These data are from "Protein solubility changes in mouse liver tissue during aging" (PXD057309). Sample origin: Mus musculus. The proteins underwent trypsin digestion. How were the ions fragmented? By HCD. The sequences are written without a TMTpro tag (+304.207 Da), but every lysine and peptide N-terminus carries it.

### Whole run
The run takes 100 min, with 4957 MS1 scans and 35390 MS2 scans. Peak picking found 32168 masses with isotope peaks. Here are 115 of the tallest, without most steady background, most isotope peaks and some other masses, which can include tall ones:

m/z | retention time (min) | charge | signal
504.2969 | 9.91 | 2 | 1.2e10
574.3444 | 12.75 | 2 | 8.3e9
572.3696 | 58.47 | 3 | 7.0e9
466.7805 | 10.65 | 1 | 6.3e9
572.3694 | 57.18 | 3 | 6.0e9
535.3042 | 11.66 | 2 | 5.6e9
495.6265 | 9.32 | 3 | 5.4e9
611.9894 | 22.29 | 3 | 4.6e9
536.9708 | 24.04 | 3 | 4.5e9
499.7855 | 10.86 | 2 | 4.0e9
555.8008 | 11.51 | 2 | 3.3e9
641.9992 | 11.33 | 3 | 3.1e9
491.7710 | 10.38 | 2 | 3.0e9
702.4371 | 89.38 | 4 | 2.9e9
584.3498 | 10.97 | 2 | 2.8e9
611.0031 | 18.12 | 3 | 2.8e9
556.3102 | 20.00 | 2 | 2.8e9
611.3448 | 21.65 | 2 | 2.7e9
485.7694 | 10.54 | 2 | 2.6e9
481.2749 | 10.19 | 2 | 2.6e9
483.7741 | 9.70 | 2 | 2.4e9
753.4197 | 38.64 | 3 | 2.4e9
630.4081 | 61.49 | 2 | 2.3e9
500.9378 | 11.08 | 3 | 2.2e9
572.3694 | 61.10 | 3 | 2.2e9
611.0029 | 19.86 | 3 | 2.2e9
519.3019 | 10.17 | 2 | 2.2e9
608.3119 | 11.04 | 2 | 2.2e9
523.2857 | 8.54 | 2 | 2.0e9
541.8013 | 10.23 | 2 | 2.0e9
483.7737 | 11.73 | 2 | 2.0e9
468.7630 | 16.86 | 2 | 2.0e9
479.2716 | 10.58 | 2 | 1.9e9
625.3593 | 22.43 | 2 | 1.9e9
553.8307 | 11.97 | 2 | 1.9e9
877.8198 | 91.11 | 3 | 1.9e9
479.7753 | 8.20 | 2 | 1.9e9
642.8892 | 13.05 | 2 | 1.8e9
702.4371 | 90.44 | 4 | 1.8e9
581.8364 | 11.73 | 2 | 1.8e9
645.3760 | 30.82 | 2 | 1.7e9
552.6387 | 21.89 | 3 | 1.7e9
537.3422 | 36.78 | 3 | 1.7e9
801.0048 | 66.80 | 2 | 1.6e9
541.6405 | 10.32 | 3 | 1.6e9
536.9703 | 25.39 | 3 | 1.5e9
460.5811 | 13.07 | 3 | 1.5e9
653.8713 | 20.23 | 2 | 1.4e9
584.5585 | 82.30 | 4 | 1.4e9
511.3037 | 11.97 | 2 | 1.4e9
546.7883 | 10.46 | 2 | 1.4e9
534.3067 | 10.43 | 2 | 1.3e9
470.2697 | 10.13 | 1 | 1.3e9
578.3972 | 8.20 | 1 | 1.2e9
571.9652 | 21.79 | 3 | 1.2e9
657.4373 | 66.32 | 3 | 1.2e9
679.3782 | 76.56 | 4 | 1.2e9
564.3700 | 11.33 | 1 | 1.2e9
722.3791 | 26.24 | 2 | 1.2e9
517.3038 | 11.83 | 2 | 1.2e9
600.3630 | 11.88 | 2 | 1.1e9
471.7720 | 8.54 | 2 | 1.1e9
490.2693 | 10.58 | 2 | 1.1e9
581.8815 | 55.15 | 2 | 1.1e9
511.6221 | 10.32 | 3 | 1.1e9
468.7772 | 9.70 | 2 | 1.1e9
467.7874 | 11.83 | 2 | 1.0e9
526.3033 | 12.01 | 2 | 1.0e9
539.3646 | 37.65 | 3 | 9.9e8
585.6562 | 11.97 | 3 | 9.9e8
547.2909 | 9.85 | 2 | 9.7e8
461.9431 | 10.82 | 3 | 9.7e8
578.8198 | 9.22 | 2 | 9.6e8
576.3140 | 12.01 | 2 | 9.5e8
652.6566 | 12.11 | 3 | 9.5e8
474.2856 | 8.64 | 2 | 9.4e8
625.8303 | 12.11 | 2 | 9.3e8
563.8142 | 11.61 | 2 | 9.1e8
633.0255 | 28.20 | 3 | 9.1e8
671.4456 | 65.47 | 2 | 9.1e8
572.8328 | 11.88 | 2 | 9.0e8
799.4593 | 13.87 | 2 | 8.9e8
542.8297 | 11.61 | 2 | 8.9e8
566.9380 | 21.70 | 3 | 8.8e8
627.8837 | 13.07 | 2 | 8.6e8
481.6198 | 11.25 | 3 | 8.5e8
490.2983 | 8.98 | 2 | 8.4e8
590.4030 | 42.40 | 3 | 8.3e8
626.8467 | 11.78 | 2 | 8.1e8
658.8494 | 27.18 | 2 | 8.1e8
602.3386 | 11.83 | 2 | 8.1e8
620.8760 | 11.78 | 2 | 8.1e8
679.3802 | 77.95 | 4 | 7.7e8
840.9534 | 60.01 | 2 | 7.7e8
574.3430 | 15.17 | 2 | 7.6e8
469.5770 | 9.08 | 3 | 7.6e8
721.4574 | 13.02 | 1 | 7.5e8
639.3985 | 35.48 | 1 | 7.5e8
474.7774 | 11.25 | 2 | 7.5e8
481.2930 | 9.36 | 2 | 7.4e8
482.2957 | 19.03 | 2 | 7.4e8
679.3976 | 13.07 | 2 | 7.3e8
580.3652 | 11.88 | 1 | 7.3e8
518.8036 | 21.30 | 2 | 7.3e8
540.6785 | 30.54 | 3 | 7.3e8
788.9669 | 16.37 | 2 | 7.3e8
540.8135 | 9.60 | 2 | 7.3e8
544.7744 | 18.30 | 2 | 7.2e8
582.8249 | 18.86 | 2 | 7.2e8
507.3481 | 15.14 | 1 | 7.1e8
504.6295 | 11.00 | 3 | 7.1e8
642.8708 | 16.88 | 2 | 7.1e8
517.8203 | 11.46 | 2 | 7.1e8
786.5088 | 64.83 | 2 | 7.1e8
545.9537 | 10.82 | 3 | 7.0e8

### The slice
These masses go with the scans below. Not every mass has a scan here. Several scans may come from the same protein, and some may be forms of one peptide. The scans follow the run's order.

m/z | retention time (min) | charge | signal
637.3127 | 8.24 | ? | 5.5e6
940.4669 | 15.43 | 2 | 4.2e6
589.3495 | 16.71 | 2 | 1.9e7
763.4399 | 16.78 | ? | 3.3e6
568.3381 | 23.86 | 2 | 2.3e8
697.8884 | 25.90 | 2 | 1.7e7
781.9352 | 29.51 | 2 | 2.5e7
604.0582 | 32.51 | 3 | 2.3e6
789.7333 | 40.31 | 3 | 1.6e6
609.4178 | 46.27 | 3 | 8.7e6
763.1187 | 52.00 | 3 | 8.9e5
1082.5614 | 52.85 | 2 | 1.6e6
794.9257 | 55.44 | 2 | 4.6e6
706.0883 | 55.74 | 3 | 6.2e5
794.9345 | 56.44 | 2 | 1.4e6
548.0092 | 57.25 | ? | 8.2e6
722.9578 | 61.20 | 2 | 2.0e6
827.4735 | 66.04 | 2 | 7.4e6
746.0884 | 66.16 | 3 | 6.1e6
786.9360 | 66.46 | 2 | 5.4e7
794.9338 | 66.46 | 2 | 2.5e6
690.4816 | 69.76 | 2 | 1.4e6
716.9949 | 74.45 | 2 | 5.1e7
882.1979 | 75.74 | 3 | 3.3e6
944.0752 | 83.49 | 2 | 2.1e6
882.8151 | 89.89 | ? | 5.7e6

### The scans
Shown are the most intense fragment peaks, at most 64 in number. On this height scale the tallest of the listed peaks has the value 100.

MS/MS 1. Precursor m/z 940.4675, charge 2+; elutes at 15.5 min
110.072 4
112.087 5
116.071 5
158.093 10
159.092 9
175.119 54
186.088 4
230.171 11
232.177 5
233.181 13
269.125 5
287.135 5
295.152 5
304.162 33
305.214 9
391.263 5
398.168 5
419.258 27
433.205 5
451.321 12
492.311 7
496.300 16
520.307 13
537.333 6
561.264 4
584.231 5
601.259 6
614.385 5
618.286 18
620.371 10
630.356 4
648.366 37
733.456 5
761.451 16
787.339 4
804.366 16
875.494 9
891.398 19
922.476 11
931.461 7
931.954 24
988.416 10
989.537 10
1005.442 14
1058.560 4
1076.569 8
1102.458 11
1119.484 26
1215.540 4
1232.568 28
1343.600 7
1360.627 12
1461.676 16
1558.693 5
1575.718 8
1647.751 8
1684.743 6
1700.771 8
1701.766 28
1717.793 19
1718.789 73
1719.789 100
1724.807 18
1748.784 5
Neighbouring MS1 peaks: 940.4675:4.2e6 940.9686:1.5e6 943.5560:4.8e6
Suggested sequence: NTQINNSWGQEER (prob. 0.99)
Ion assignments: imm. R-NH3 (112.087), y1-NH3+ (158.093), imm. W (159.092), y1+ (175.119), internal GQ (186.088), y2-NH3+ (287.135), y2+ (304.162), intact tag (305.214), a1+ (391.263), b1+ (419.258), y3+ (433.205), a2+ (492.311), b2+ (520.307), y4+ (561.264), y5-NH3+ (601.259), y5+ (618.286), a3+ (620.371), b3-H2O+ (630.356), b3+ (648.366), a4+ (733.456), b4+ (761.451), y6-NH3+ (787.339), y6+ (804.366), b5+ (875.494), y7+ (891.398), precursor-H2O++ (931.461), precursor-NH3++ (931.954), y8-NH3+ (988.416), b6+ (989.537), y8+ (1005.442), b7-H2O+ (1058.560), b7+ (1076.569), y9-NH3+ (1102.458), y9+ (1119.484), y10-NH3+ (1215.540), y10+ (1232.568), y11-NH3+ (1343.600), y11+ (1360.627), y12+ (1461.676)

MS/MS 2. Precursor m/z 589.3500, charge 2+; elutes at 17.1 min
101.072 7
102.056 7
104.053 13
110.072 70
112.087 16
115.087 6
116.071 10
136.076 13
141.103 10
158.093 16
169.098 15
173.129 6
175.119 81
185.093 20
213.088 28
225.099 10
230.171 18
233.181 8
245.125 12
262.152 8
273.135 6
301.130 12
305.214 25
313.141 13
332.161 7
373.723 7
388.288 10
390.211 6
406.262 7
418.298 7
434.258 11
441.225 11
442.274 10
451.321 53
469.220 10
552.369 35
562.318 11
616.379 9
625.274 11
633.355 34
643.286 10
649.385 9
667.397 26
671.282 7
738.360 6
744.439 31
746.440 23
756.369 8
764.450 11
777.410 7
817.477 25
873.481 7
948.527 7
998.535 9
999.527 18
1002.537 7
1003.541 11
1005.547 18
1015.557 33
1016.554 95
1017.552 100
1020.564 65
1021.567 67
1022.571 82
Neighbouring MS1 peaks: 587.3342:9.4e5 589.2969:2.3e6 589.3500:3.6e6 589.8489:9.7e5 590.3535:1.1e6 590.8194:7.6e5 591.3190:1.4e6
Suggested sequence: EQALAVSR (prob. 0.99)
Ion assignments: imm. Q (101.072), imm. E (102.056), imm. R-NH3 (112.087), y1-NH3+ (158.093), y1+ (175.119), y2-NH3+ (245.125), y2+ (262.152), intact tag (305.214), a1+ (406.262), b1+ (434.258), b2+ (562.318), y6+ (616.379), b3+ (633.355), y7+ (744.439), b4+ (746.440), b5+ (817.477)

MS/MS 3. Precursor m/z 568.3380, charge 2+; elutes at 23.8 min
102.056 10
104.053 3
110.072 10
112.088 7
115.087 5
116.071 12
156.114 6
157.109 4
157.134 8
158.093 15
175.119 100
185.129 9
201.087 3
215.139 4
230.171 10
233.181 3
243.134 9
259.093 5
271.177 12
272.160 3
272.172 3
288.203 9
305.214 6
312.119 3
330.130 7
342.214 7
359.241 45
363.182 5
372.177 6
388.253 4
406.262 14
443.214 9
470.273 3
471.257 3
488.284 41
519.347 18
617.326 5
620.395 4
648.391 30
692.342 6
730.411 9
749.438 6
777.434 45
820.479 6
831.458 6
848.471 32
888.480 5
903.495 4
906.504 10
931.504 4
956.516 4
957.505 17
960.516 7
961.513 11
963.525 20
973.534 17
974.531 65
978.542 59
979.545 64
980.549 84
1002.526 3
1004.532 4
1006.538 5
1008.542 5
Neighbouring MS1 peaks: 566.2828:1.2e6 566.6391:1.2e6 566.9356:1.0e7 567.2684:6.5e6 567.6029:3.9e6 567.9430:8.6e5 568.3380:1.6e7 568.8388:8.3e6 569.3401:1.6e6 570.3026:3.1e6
Suggested sequence: TLEEAIR (prob. 0.90); TLEEALR (prob. 0.10)
The sequence fits with Ile and with Leu.
Ion assignments (best match): imm. E (102.056), imm. R-NH3 (112.088), y1-H2O+ (157.109), internal AI-CO (157.134), y1-NH3+ (158.093), y1+ (175.119), internal AI (185.129), internal EA (201.087), internal LE-CO (215.139), internal LE (243.134), internal EE (259.093), y2-NH3+ (271.177), y2+ (288.203), intact tag (305.214), internal EEA-H2O (312.119), internal EEA (330.130), y3-NH3+ (342.214), y3+ (359.241), internal LEE (372.177), b1+ (406.262), internal LEEA (443.214), y4-H2O+ (470.273), y4-NH3+ (471.257), y4+ (488.284), b2+ (519.347), y5+ (617.326), a3+ (620.395), b3+ (648.391), y6+ (730.411), a4+ (749.438), b4+ (777.434), a5+ (820.479), b5+ (848.471)

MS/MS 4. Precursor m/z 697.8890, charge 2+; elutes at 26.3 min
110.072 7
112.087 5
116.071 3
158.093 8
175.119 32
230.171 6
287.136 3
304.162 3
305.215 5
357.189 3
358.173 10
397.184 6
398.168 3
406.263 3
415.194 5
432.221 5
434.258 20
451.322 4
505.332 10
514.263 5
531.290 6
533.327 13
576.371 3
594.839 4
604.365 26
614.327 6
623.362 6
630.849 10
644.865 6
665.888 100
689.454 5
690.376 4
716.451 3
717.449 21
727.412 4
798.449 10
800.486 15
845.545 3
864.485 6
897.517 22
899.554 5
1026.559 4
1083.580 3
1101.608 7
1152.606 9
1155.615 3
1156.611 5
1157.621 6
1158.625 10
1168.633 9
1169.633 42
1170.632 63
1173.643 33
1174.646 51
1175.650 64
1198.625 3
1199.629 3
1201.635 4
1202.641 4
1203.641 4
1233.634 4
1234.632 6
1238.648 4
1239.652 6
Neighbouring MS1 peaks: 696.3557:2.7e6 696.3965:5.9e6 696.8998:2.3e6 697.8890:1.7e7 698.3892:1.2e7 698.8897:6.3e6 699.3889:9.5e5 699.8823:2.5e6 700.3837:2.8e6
Suggested sequence: EVALM(+15.99)VQER (prob. 0.99)
Ion assignments: imm. R-NH3 (112.087), y1-NH3+ (158.093), y1+ (175.119), y2-NH3+ (287.136), y2+ (304.162), intact tag (305.215), a1+ (406.263), y3-NH3+ (415.194), y3+ (432.221), b1+ (434.258), a2+ (505.332), y4-NH3+ (514.263), y4+ (531.290), b2+ (533.327), a3+ (576.371), b3+ (604.365), y5-CH4SO+ (614.327), precursor-CH4SO++ (665.888), a4+ (689.454), b4+ (717.449), y6-CH4SO+ (727.412), y7-CH4SO+ (798.449), b5-CH4SO+ (800.486), b5+ (864.485), y8-CH4SO+ (897.517), b6-CH4SO+ (899.554), b8-H2O+ (1202.641), b8-H2O+ iso1 (1203.641)

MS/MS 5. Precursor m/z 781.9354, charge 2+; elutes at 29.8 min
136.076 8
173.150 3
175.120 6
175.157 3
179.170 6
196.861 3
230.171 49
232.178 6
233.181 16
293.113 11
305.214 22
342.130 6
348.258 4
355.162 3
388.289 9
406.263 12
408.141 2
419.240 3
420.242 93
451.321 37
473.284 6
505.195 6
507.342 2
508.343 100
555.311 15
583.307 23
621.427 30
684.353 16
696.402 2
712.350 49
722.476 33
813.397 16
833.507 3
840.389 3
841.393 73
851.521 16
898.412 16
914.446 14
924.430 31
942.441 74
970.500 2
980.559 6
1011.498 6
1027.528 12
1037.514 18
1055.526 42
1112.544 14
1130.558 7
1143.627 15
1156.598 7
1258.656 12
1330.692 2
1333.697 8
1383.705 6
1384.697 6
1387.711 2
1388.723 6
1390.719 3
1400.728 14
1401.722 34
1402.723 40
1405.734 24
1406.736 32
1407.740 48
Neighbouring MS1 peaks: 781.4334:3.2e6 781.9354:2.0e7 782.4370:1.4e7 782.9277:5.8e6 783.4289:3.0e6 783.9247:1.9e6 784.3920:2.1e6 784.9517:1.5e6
Suggested sequence: DYEETIGK (prob. 0.99)
Ion assignments: imm. Y (136.076), internal YE (293.113), intact tag (305.214), b1+ (420.242), y1+ (451.321), y2+ (508.343), a2+ (555.311), b2+ (583.307), y3+ (621.427), a3+ (684.353), b3+ (712.350), y4+ (722.476), a4+ (813.397), y5-H2O+ (833.507), b4+ (841.393), y5+ (851.521), a5+ (914.446), b5-H2O+ (924.430), b5+ (942.441), y6+ (980.559), a6+ (1027.528), b6-H2O+ (1037.514), b6+ (1055.526), b7+ (1112.544), y7+ (1143.627)

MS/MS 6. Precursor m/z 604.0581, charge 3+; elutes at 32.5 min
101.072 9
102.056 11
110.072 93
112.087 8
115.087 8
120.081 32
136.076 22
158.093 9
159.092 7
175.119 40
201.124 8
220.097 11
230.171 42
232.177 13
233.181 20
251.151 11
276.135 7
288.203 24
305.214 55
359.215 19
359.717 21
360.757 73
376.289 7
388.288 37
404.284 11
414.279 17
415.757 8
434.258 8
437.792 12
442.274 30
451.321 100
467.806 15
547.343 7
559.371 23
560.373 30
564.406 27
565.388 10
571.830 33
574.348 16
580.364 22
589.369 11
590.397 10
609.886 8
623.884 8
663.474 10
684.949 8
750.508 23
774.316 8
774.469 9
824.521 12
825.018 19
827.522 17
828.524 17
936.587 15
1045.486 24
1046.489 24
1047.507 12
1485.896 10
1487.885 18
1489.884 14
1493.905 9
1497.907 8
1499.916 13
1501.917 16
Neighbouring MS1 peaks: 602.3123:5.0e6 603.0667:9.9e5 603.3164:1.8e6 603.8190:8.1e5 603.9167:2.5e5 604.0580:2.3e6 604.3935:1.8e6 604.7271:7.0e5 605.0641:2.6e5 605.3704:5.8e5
Suggested sequence: HKWSVLK (prob. 0.99)
Ion assignments: imm. H (110.072), imm. W (159.092), intact tag (305.214), a1+ (414.279), b2++ (437.792), b1+ (442.274), y1+ (451.321), y2+ (564.406), b4++ (574.348), b5++ (623.884), y3+ (663.474), y6++ (684.949), y4+ (750.508), y5+ (936.587)

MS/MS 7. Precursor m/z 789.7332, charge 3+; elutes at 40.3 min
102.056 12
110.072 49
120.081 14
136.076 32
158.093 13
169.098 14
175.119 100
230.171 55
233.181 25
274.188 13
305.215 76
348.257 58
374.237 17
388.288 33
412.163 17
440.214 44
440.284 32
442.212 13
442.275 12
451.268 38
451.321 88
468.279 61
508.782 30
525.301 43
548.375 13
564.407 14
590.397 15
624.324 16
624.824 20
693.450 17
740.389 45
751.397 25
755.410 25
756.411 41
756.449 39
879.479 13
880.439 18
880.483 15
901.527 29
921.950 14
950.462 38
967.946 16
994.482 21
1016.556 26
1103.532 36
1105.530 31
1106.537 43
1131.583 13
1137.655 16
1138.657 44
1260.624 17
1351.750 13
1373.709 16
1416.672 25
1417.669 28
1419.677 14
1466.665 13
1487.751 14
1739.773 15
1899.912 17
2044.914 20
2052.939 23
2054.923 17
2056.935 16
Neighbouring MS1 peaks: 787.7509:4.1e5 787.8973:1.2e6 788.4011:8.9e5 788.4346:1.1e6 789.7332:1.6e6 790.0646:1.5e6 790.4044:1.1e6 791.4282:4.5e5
Suggested sequence: YGPEENLEDDMYRK (prob. 0.99)
Ion assignments: imm. E (102.056), imm. Y (136.076), intact tag (305.215), a1+ (440.284), y4++ (451.268), y1+ (451.321), b1+ (468.279), y5++ (508.782), b2+ (525.301), y2-NH3+ (590.397), b4+ (751.397), b5+ (880.439), y4+ (901.527), y12++ (921.950), y13++ (950.462), b6+ (994.482), y5+ (1016.556), y6+ (1131.583), y7+ (1260.624), y8+ (1373.709), b10+ (1466.665), y9+ (1487.751), y13+ (1899.912)

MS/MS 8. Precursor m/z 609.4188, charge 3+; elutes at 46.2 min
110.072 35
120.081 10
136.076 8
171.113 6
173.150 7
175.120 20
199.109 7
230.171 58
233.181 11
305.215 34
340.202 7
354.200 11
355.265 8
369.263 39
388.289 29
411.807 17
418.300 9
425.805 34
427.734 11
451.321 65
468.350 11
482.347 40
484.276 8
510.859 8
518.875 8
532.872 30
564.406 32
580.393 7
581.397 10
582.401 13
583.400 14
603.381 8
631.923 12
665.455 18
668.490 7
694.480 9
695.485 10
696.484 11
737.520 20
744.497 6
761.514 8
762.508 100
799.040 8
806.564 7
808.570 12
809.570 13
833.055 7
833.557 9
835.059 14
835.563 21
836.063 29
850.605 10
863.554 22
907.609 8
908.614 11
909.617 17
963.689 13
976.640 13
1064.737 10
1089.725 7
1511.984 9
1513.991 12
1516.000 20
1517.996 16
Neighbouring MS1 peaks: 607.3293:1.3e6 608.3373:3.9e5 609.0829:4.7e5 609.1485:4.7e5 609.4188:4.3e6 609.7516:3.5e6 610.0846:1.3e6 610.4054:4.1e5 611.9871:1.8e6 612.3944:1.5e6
Suggested sequence: KILTPTLK (prob. 0.99)
Ion assignments: internal TP-CO (171.113), internal TP (199.109), intact tag (305.215), b1++ (369.263), b2++ (425.805), y1+ (451.321), b3++ (482.347), b4++ (532.872), y2+ (564.406), b5++ (581.397), b6++ (631.923), y3+ (665.455), b1+ (737.520), y4-H2O+ (744.497), y4+ (762.508), b2+ (850.605), y5+ (863.554), b3+ (963.689), y6+ (976.640), b4+ (1064.737), y7+ (1089.725)

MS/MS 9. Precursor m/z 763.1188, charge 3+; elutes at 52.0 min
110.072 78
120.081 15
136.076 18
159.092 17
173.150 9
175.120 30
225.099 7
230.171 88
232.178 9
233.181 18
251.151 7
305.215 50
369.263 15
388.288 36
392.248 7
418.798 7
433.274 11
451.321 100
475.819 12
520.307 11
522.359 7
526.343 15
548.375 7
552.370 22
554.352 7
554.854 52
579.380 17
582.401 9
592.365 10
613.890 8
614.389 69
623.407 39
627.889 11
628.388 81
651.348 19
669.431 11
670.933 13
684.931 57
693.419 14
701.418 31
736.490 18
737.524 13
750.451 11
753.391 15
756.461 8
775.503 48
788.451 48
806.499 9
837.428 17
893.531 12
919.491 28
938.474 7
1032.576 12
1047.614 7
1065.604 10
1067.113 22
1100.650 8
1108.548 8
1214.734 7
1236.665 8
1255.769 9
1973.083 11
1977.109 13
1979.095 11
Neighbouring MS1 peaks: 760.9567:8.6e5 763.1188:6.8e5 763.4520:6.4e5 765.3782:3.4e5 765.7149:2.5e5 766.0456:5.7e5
Suggested sequence: KVNTGFLMSSYK (prob. 0.99)
Ion assignments: imm. F (120.081), imm. Y (136.076), intact tag (305.215), b1++ (369.263), b2++ (418.798), y1+ (451.321), b3++ (475.819), b4++ (526.343), b5++ (554.854), y2+ (614.389), b6++ (628.388), b7++ (684.931), y3+ (701.418), b1+ (737.524), b8++ (750.451), y4+ (788.451), y5+ (919.491), y6+ (1032.576), y8+ (1236.665), b6+ (1255.769)
Another precursor seems to contribute: QSMWTSTISSHLATK/3 at m/z 762.76, with b2+ (520.307), y2+ (552.370), y3+ (623.407), b3+ (651.348), y4+ (736.490), b4+ (837.428), b5+ (938.474), y7+ (1047.614)

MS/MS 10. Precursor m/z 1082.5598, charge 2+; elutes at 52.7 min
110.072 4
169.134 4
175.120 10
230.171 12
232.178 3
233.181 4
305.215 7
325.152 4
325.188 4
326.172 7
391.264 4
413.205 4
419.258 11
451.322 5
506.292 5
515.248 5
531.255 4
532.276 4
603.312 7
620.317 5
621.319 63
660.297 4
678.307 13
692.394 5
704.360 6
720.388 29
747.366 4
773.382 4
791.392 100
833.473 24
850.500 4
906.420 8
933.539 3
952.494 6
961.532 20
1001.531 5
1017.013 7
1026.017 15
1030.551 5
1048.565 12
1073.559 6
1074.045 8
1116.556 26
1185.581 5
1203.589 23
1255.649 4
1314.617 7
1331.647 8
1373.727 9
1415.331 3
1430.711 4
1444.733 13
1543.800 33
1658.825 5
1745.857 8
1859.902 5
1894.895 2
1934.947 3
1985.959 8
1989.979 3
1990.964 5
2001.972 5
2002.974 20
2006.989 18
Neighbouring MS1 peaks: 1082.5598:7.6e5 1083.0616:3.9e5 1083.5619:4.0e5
Suggested sequence: NSDVLQSPLDSTARDEL (prob. 0.99)
Ion assignments: intact tag (305.215), internal PLD (326.172), a1+ (391.264), internal SPLD (413.205), b1+ (419.258), b2+ (506.292), y4-NH3+ (515.248), y4+ (532.276), y5+ (603.312), b3+ (621.319), a4+ (692.394), y6+ (704.360), b4+ (720.388), y7-H2O+ (773.382), y7+ (791.392), b5+ (833.473), y8+ (906.420), a6+ (933.539), b15++ (952.494), b6+ (961.532), b16++ (1017.013), b7-H2O+ (1030.551), b7+ (1048.565), precursor-H2O++ (1073.559), precursor-NH3++ (1074.045), y10+ (1116.556), y11-H2O+ (1185.581), y11+ (1203.589), y12-NH3+ (1314.617), y12+ (1331.647), b10+ (1373.727), y13+ (1444.733), y14+ (1543.800), y15+ (1658.825), y16+ (1745.857)

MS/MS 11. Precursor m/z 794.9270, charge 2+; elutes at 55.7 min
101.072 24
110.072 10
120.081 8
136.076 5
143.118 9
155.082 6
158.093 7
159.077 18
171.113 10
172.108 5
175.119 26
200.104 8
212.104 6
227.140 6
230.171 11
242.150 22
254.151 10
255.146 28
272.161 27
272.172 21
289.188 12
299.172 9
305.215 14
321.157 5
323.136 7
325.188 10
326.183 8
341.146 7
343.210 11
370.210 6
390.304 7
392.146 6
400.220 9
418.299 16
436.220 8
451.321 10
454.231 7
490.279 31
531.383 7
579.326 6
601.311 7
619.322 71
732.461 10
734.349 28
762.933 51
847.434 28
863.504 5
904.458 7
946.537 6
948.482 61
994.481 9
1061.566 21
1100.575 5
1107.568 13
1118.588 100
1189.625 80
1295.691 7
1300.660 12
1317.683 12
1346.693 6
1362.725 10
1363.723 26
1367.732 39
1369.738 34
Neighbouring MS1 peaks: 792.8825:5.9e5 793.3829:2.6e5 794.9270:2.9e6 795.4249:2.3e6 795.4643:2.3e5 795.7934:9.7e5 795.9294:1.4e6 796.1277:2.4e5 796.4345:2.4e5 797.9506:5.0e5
Suggested sequence: LLSNMM(+15.99)LQYR (prob. 0.85); none of these (prob. 0.15)
Ion assignments: imm. Q (101.072), imm. Y (136.076), y1-NH3+ (158.093), y1+ (175.119), intact tag (305.215), y2-NH3+ (321.157), a1+ (390.304), b1+ (418.299), b2+ (531.383), y4+ (579.326), b4+ (732.461), precursor-CH4SO++ (762.933), b5+ (863.504), b6-CH4SO+ (946.537), y8-CH4SO+ (994.481), y9-CH4SO+ (1107.568)

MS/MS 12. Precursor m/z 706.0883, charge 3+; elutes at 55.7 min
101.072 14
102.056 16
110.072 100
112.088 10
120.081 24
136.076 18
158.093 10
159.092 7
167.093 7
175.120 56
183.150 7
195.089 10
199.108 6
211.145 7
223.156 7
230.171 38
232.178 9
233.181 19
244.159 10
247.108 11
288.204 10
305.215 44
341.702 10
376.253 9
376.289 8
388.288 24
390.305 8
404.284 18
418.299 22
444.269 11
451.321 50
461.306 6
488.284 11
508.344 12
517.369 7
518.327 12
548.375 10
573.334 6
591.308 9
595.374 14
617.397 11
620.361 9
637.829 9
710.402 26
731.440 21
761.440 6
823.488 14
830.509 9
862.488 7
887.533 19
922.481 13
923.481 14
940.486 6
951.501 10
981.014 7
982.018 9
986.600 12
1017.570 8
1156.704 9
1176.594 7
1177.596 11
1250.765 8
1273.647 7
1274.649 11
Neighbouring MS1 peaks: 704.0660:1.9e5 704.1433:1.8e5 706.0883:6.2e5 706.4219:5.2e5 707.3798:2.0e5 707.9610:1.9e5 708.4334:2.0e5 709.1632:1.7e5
Suggested sequence: VNVNVGVLGHIDSGK (prob. 0.99)
Ion assignments: imm. H (110.072), intact tag (305.215), a1+ (376.289), b1+ (404.284), y1+ (451.321), y2+ (508.344), b2+ (518.327), y3+ (595.374), b3+ (617.397), y4+ (710.402), b4+ (731.440), b12++ (761.440), y5+ (823.488), b5+ (830.509), b6+ (887.533), b7+ (986.600), y7+ (1017.570), b9+ (1156.704)

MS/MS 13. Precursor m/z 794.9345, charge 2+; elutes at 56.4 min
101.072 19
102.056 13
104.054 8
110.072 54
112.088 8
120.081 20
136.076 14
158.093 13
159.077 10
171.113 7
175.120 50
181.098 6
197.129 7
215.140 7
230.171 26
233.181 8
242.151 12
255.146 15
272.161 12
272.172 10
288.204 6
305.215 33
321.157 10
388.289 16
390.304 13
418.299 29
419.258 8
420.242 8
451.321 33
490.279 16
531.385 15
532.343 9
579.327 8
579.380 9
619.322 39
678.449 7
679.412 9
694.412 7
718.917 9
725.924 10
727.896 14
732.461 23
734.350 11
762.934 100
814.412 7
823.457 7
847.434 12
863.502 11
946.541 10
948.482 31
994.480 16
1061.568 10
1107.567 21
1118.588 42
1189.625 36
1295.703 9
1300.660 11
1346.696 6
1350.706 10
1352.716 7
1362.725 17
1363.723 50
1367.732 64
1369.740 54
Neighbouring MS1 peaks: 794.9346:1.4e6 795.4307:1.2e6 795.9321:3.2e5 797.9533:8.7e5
Same precursor as scan 11. Shared peaks include scan 11's b1+, b2+, b4+, b5+, y1+ and y4+.
Suggested sequence: LLSNMM(+15.99)LQYR (prob. 0.95)
Ion assignments: imm. Q (101.072), imm. M (104.054), imm. R-NH3 (112.088), imm. Y (136.076), y1-NH3+ (158.093), y1+ (175.120), intact tag (305.215), y2-NH3+ (321.157), a1+ (390.304), b1+ (418.299), b2+ (531.385), y4+ (579.327), b4+ (732.461), precursor-CH4SO++ (762.934), b5+ (863.502), b6-CH4SO+ (946.541), y8-CH4SO+ (994.480), y9-CH4SO+ (1107.567)

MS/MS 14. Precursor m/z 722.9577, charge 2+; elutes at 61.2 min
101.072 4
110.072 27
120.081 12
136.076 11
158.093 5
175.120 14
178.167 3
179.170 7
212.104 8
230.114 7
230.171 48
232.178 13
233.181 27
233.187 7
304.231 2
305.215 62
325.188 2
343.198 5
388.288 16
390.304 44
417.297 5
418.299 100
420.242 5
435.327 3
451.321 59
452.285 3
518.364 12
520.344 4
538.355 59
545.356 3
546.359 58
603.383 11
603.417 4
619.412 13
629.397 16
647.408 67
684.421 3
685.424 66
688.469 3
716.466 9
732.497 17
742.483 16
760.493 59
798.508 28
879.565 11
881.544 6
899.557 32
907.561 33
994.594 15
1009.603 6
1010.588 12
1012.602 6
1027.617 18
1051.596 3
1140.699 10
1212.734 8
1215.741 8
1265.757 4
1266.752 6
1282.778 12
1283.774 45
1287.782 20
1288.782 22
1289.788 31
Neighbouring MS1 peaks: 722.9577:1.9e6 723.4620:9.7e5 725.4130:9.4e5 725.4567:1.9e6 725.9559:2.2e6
Suggested sequence: LQTLFSK (prob. 0.99)
Ion assignments: imm. Q (101.072), imm. F (120.081), internal QT-H2O (212.104), internal QT (230.114), intact tag (305.215), internal QTL-H2O (325.188), internal QTL (343.198), a1+ (390.304), b1+ (418.299), y1+ (451.321), a2+ (518.364), y2-H2O+ (520.344), y2+ (538.355), b2+ (546.359), a3+ (619.412), b3-H2O+ (629.397), b3+ (647.408), y3+ (685.424), a4+ (732.497), b4-H2O+ (742.483), b4+ (760.493), y4+ (798.508), a5+ (879.565), y5-H2O+ (881.544), y5+ (899.557), b5+ (907.561), b6+ (994.594), y6-H2O+ (1009.603), y6-NH3+ (1010.588), y6+ (1027.617)

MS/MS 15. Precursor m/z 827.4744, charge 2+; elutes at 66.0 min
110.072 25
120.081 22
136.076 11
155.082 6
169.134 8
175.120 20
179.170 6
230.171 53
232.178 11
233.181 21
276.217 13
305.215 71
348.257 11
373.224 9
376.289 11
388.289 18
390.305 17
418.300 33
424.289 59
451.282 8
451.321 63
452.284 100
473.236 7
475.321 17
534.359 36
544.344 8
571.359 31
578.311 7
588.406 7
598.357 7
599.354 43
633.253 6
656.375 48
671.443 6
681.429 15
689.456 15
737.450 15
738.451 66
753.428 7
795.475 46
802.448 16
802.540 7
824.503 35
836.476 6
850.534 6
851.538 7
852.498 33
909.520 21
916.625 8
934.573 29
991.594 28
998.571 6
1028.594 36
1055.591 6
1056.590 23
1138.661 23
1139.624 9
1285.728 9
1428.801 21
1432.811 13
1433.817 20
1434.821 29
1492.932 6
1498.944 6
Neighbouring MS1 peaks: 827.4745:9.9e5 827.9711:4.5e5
Suggested sequence: FFGPVGFM(+15.99)K (prob. 0.99)
Ion assignments: imm. F (120.081), intact tag (305.215), a1+ (424.289), y1+ (451.321), b1+ (452.284), y2-CH4SO+ (534.359), a2+ (571.359), y2+ (598.357), b2+ (599.354), b3+ (656.375), y3-CH4SO+ (681.429), y4-CH4SO+ (738.451), b4+ (753.428), precursor-CH4SO++ (795.475), y4+ (802.448), a5+ (824.503), b5+ (852.498), b6+ (909.520), y6-CH4SO+ (934.573), y7-CH4SO+ (991.594), y6+ (998.571), a7+ (1028.594), y7+ (1055.591), b7+ (1056.590), y8-CH4SO+ (1138.661), b8-CH4SO+ (1139.624)

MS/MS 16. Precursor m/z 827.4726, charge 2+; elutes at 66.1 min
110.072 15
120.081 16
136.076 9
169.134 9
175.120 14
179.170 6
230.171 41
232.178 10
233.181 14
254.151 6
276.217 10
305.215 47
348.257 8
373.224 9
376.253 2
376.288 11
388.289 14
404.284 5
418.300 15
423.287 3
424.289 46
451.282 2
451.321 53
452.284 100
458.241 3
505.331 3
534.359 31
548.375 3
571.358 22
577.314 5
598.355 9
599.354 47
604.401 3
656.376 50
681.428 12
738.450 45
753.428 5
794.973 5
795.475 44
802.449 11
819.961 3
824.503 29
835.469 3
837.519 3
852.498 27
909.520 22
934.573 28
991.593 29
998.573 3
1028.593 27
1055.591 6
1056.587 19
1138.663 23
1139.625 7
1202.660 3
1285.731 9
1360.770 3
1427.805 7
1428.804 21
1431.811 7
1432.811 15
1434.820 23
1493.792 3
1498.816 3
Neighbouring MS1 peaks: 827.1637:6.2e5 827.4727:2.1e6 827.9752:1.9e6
The same precursor as scan 15 and at about the same time. Recurring here: that scan's b5+, b6+, b7+, y1+, y2+, y4+, y6+ and y7+.
Suggested sequence: FFGPVGFM(+15.99)K (prob. 0.99)
Ion assignments: imm. F (120.081), internal GPV (254.151), intact tag (305.215), a1+ (424.289), y1+ (451.321), b1+ (452.284), y2-CH4SO+ (534.359), a2+ (571.358), y2+ (598.355), b2+ (599.354), b3+ (656.376), y3-CH4SO+ (681.428), y4-CH4SO+ (738.450), b4+ (753.428), precursor-CH4SO++ (795.475), y4+ (802.449), a5+ (824.503), y5-CH4SO+ (837.519), b5+ (852.498), b6+ (909.520), y6-CH4SO+ (934.573), y7-CH4SO+ (991.593), y6+ (998.573), a7+ (1028.593), y7+ (1055.591), b7+ (1056.587), y8-CH4SO+ (1138.663), b8-CH4SO+ (1139.625), y8+ (1202.660)

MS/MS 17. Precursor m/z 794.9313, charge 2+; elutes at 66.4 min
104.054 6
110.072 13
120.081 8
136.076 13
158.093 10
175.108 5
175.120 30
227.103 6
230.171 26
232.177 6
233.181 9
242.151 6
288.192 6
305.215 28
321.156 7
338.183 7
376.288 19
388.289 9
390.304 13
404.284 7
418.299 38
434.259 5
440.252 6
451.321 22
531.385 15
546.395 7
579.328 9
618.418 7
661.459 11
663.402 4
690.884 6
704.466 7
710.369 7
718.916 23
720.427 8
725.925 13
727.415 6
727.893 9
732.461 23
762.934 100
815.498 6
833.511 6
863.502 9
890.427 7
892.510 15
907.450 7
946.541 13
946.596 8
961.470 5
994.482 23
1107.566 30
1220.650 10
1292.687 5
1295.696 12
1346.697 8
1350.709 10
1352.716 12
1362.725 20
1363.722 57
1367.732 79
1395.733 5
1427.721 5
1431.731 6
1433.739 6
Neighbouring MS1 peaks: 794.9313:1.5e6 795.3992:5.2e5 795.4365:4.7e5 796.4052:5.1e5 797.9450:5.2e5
The same precursor as scan 13, but 10 min later. A modification may sit on another residue here, which would move the fragments between the two sites. Recurring here: scan 13's b1+, b2+, b4+, y1+ and y4+.
Suggested sequence: LLSNM(+15.99)MLQYR (prob. 0.75); LLSNMM(+15.99)LQYR (prob. 0.25)
The peaks do not settle the modification site.
Ion assignments (best match): imm. M (104.054), imm. Y (136.076), y1-NH3+ (158.093), y1+ (175.120), intact tag (305.215), y2-NH3+ (321.156), y2+ (338.183), a1+ (390.304), b1+ (418.299), b2+ (531.385), y4+ (579.328), b3+ (618.418), a4+ (704.466), y5+ (710.369), b4+ (732.461), precursor-CH4SO++ (762.934), b5-CH4SO+ (815.498), y7-CH4SO+ (907.450), b6-CH4SO+ (946.541), y8-CH4SO+ (994.482), y9-CH4SO+ (1107.566)
Another precursor seems to contribute: SSIAGLLLKPTNEK/3 at m/z 795.17, with y1+ (451.321), b4+ (663.402), b5+ (720.427), b6+ (833.511), y5+ (892.510), b7+ (946.596)

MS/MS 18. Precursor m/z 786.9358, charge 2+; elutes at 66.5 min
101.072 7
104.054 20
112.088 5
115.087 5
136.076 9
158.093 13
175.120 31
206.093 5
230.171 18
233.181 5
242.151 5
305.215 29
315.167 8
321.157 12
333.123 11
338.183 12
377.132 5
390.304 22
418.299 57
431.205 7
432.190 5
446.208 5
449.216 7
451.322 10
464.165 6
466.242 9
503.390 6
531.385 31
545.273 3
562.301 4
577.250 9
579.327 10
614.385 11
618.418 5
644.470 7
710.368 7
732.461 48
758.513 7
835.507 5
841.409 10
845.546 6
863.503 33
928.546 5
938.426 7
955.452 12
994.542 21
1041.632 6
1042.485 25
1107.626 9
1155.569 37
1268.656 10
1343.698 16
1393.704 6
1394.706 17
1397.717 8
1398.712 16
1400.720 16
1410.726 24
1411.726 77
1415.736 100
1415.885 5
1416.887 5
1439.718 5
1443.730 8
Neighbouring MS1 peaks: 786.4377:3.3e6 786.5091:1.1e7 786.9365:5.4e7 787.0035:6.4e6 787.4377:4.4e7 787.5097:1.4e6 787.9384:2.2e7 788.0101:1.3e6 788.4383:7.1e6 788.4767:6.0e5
Against scan 11, the neutral mass is about 15.98 Da lighter. Shared peaks include scan 11's b1+, b2+, b4+, b5+, y1+ and y4+.
Suggested sequence: LLSNMMLQYR (prob. 0.99)
Ion assignments: imm. Q (101.072), imm. M (104.054), imm. R-NH3 (112.088), imm. Y (136.076), y1-NH3+ (158.093), y1+ (175.120), internal LQ (242.151), intact tag (305.215), internal LSN (315.167), y2-NH3+ (321.157), internal SNM (333.123), y2+ (338.183), internal NMM (377.132), a1+ (390.304), b1+ (418.299), internal LSNM (446.208), y3-NH3+ (449.216), internal SNMM (464.165), y3+ (466.242), a2+ (503.390), b2+ (531.385), y4-NH3+ (562.301), y4+ (579.327), b3+ (618.418), y5+ (710.368), b4+ (732.461), a5+ (835.507), y6+ (841.409), b5+ (863.503), y7-NH3+ (938.426), y7+ (955.452), b6+ (994.542), y8+ (1042.485), b7+ (1107.626), y9+ (1155.569)
Another precursor seems to contribute: LIINSLYK/2 at m/z 786.51, with y1+ (451.322), y2+ (614.385), b3+ (644.470), b4+ (758.513), b5+ (845.546), y5+ (928.546), y6+ (1041.632)

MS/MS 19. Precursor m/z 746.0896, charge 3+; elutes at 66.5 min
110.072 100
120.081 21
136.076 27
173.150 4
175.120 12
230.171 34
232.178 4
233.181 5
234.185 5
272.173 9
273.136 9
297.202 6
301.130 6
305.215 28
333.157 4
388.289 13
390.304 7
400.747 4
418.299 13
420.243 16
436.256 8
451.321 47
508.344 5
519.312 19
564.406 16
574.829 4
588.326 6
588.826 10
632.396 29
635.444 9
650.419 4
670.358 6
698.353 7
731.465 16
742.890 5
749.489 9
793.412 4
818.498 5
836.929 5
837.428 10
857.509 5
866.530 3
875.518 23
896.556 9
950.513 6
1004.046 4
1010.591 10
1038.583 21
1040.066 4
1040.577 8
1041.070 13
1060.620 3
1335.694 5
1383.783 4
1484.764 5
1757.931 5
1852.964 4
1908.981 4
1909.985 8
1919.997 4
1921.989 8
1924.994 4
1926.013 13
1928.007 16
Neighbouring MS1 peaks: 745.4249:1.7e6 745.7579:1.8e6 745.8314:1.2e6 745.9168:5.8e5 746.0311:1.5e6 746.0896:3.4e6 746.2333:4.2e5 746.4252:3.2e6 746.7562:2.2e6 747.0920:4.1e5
Suggested sequence: MFDRIFGQANTSLK (prob. 0.99)
Ion assignments: imm. F (120.081), intact tag (305.215), b1+ (436.256), y1+ (451.321), y2+ (564.406), a3+ (670.358), b3+ (698.353), b10++ (742.890), b11++ (793.412), b12++ (836.929), b4-NH3+ (837.428), y5+ (866.530), b5-NH3+ (950.513), b10+ (1484.764)

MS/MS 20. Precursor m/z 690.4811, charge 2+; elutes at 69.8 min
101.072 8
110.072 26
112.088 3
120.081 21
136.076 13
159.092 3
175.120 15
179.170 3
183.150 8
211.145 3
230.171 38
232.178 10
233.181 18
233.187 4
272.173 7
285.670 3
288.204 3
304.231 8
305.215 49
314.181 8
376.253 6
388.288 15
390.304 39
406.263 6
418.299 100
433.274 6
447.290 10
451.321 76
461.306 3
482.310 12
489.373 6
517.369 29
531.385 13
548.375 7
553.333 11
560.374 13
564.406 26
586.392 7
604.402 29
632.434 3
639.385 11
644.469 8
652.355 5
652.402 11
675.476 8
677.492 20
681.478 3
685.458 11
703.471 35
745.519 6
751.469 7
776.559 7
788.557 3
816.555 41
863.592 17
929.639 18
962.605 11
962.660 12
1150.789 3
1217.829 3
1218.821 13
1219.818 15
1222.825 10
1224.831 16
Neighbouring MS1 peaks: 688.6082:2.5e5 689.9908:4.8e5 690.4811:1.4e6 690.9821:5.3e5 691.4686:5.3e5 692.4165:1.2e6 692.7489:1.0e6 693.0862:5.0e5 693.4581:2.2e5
Suggested sequence: LVSVLIK (prob. 0.50); LVSVLLK (prob. 0.50)
The sequence fits with Ile and with Leu.
Ion assignments (best match): intact tag (305.215), a1+ (390.304), b1+ (418.299), y1+ (451.321), a2+ (489.373), b2+ (517.369), y2+ (564.406), b3-H2O+ (586.392), b3+ (604.402), a4+ (675.476), y3+ (677.492), precursor-H2O++ (681.478), b4-H2O+ (685.458), b4+ (703.471), y4+ (776.559), a5+ (788.557), b5+ (816.555), y5+ (863.592), b6+ (929.639), y6+ (962.660)

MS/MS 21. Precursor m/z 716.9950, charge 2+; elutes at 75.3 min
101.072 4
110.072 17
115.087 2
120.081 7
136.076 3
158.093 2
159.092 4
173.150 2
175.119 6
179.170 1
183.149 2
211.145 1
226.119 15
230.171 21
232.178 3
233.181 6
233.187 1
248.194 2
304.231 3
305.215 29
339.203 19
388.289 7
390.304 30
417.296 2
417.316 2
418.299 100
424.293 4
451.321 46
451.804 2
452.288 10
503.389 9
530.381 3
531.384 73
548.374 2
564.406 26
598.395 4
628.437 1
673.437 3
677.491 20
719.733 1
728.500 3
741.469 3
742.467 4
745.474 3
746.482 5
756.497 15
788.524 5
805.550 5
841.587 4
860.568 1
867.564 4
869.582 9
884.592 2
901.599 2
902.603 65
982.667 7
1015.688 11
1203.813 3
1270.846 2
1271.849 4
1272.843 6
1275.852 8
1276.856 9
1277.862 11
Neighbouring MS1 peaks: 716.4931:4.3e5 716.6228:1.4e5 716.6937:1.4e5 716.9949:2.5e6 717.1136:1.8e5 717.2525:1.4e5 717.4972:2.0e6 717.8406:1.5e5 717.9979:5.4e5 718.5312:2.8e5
Suggested sequence: LLPQLLK (prob. 0.50); ILPQLLK (prob. 0.50)
The sequence fits with Ile and with Leu.
Ion assignments (best match): imm. Q (101.072), internal LP-CO (183.149), internal LP (211.145), internal PQ (226.119), intact tag (305.215), internal LPQ (339.203), a1+ (390.304), b1+ (418.299), y1+ (451.321), y5++ (451.804), internal LPQL (452.288), a2+ (503.389), b2+ (531.384), y2+ (564.406), b3+ (628.437), y3+ (677.491), a4+ (728.500), b4+ (756.497), y4-NH3+ (788.524), y4+ (805.550), a5+ (841.587), b5+ (869.582), y5+ (902.603), b6+ (982.667), y6+ (1015.688)

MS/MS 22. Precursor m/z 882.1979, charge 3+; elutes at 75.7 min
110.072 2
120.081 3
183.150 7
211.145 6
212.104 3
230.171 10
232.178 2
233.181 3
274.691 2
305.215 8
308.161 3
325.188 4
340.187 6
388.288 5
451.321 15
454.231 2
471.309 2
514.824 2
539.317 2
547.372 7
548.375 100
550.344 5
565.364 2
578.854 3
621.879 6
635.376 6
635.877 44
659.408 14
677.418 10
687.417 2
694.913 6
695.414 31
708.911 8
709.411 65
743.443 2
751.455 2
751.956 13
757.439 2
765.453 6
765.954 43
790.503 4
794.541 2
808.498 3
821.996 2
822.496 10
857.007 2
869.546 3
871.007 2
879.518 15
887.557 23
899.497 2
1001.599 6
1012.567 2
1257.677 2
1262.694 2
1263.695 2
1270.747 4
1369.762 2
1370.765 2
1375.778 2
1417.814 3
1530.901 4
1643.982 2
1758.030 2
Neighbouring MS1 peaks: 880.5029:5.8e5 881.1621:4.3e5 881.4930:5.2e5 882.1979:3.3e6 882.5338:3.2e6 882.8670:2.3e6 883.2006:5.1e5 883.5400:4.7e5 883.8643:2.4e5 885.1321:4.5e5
Suggested sequence: GKFSAGNFLINPLEPK (prob. 0.99)
Ion assignments: imm. F (120.081), internal PL-CO (183.150), internal PL (211.145), internal NP (212.104), y2++ (274.691), intact tag (305.215), internal INP (325.188), internal PLE (340.187), y1+ (451.321), internal NPLE (454.231), b3++ (471.309), b4++ (514.824), y2+ (548.375), b5++ (550.344), b6++ (578.854), b7++ (635.877), y3-H2O+ (659.408), y3+ (677.418), b8++ (709.411), b9-NH3++ (757.439), b9++ (765.954), y4+ (790.503), b2+ (794.541), b10++ (822.496), y5-H2O+ (869.546), b11-NH3++ (871.007), b11++ (879.518), y5+ (887.557), y6+ (1001.599), b7+ (1270.747), b8+ (1417.814), b9+ (1530.901), b10+ (1643.982), b11+ (1758.030)

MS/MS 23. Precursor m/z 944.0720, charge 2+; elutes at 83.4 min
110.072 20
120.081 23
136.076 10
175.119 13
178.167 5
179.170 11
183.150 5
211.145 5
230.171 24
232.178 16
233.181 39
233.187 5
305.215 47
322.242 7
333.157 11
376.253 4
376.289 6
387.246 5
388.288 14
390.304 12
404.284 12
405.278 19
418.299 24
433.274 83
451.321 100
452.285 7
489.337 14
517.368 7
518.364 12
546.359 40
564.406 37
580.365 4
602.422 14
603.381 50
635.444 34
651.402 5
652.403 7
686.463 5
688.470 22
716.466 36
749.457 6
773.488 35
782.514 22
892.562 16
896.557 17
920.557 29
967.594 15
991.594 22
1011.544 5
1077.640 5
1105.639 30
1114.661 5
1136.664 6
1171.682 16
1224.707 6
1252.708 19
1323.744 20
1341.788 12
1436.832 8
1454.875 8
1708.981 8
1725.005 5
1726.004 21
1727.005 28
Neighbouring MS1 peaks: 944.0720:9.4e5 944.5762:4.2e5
Suggested sequence: QLGLGFANFALK (prob. 0.99)
Ion assignments: imm. F (120.081), intact tag (305.215), internal FAN (333.157), a1+ (405.278), b1+ (433.274), y1+ (451.321), a2+ (518.364), b2+ (546.359), y2+ (564.406), b3+ (603.381), y3+ (635.444), a4+ (688.470), b4+ (716.466), b5+ (773.488), y4+ (782.514), a6+ (892.562), y5+ (896.557), b6+ (920.557), y6+ (967.594), b7+ (991.594), a8+ (1077.640), b8+ (1105.639), y7+ (1114.661), y8+ (1171.682), a9+ (1224.707), b9+ (1252.708), b10+ (1323.744), y10+ (1341.788), b11+ (1436.832), y11+ (1454.875)

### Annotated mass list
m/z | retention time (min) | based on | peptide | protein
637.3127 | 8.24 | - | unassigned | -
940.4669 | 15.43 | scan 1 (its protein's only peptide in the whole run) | NTQINNSWGQEER | Lgals9 (rests on one peptide)
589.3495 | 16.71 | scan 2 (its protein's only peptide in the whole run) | EQALAVSR | Atp6v1b2 (rests on one peptide)
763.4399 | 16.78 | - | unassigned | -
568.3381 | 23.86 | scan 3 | TLEEAIR | Anxa11 (or a close relative)
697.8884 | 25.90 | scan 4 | EVALM(+15.99)VQER | Aldh7a1
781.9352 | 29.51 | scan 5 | DYEETIGK | Aldh7a1
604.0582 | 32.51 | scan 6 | HKWSVLK | Cyc1
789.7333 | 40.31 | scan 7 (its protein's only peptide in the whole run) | YGPEENLEDDMYRK | Xpa (rests on one peptide)
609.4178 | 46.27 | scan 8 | KILTPTLK | Eefsec
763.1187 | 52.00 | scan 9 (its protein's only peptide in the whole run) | KVNTGFLMSSYK | Arpin (rests on one peptide)
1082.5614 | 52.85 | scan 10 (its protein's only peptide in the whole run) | NSDVLQSPLDSTARDEL | Colgalt1 (rests on one peptide)
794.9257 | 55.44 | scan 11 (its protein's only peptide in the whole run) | LLSNMM(+15.99)LQYR | Psmb8 (rests on one peptide)
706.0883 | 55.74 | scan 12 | VNVNVGVLGHIDSGK | Eefsec
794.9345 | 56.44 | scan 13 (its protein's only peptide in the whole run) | LLSNMM(+15.99)LQYR | Psmb8 (rests on one peptide)
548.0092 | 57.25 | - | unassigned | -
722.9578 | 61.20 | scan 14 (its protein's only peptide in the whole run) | LQTLFSK | Pigo (rests on one peptide)
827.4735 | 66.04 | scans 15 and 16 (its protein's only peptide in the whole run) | FFGPVGFM(+15.99)K | Cyp3a25 (rests on one peptide)
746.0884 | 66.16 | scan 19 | MFDRIFGQANTSLK | Acsl1
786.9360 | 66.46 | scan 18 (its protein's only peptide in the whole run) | LLSNMMLQYR | Psmb8 (rests on one peptide)
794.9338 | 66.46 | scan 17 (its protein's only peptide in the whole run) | LLSNM(+15.99)MLQYR (site uncertain) | Psmb8 (rests on one peptide)
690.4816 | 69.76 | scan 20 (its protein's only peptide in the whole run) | LVSVLIK (I or L uncertain) | Cyp20a1 (or a close relative) (rests on one peptide)
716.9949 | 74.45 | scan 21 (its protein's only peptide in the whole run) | LLPQLLK (I or L uncertain) | Arsb (or a close relative) (rests on one peptide)
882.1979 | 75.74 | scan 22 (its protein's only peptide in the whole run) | GKFSAGNFLINPLEPK | Srpk1 (rests on one peptide)
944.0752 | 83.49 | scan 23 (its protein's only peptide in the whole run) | QLGLGFANFALK | Loxl4 (rests on one peptide)
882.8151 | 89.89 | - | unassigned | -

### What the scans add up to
- Scans 4 and 5: 2 peptides of Alpha-aminoadipic semialdehyde dehydrogenase (Aldh7a1, Q9DBF1). These scans cover residues 87-94 and 281-289 of its 539 residues.
- Scans 8 and 12: 2 peptides of Selenocysteine-specific elongation factor (Eefsec, Q9JHW4). These scans cover residues 6-20 and 529-536 of its 583 residues.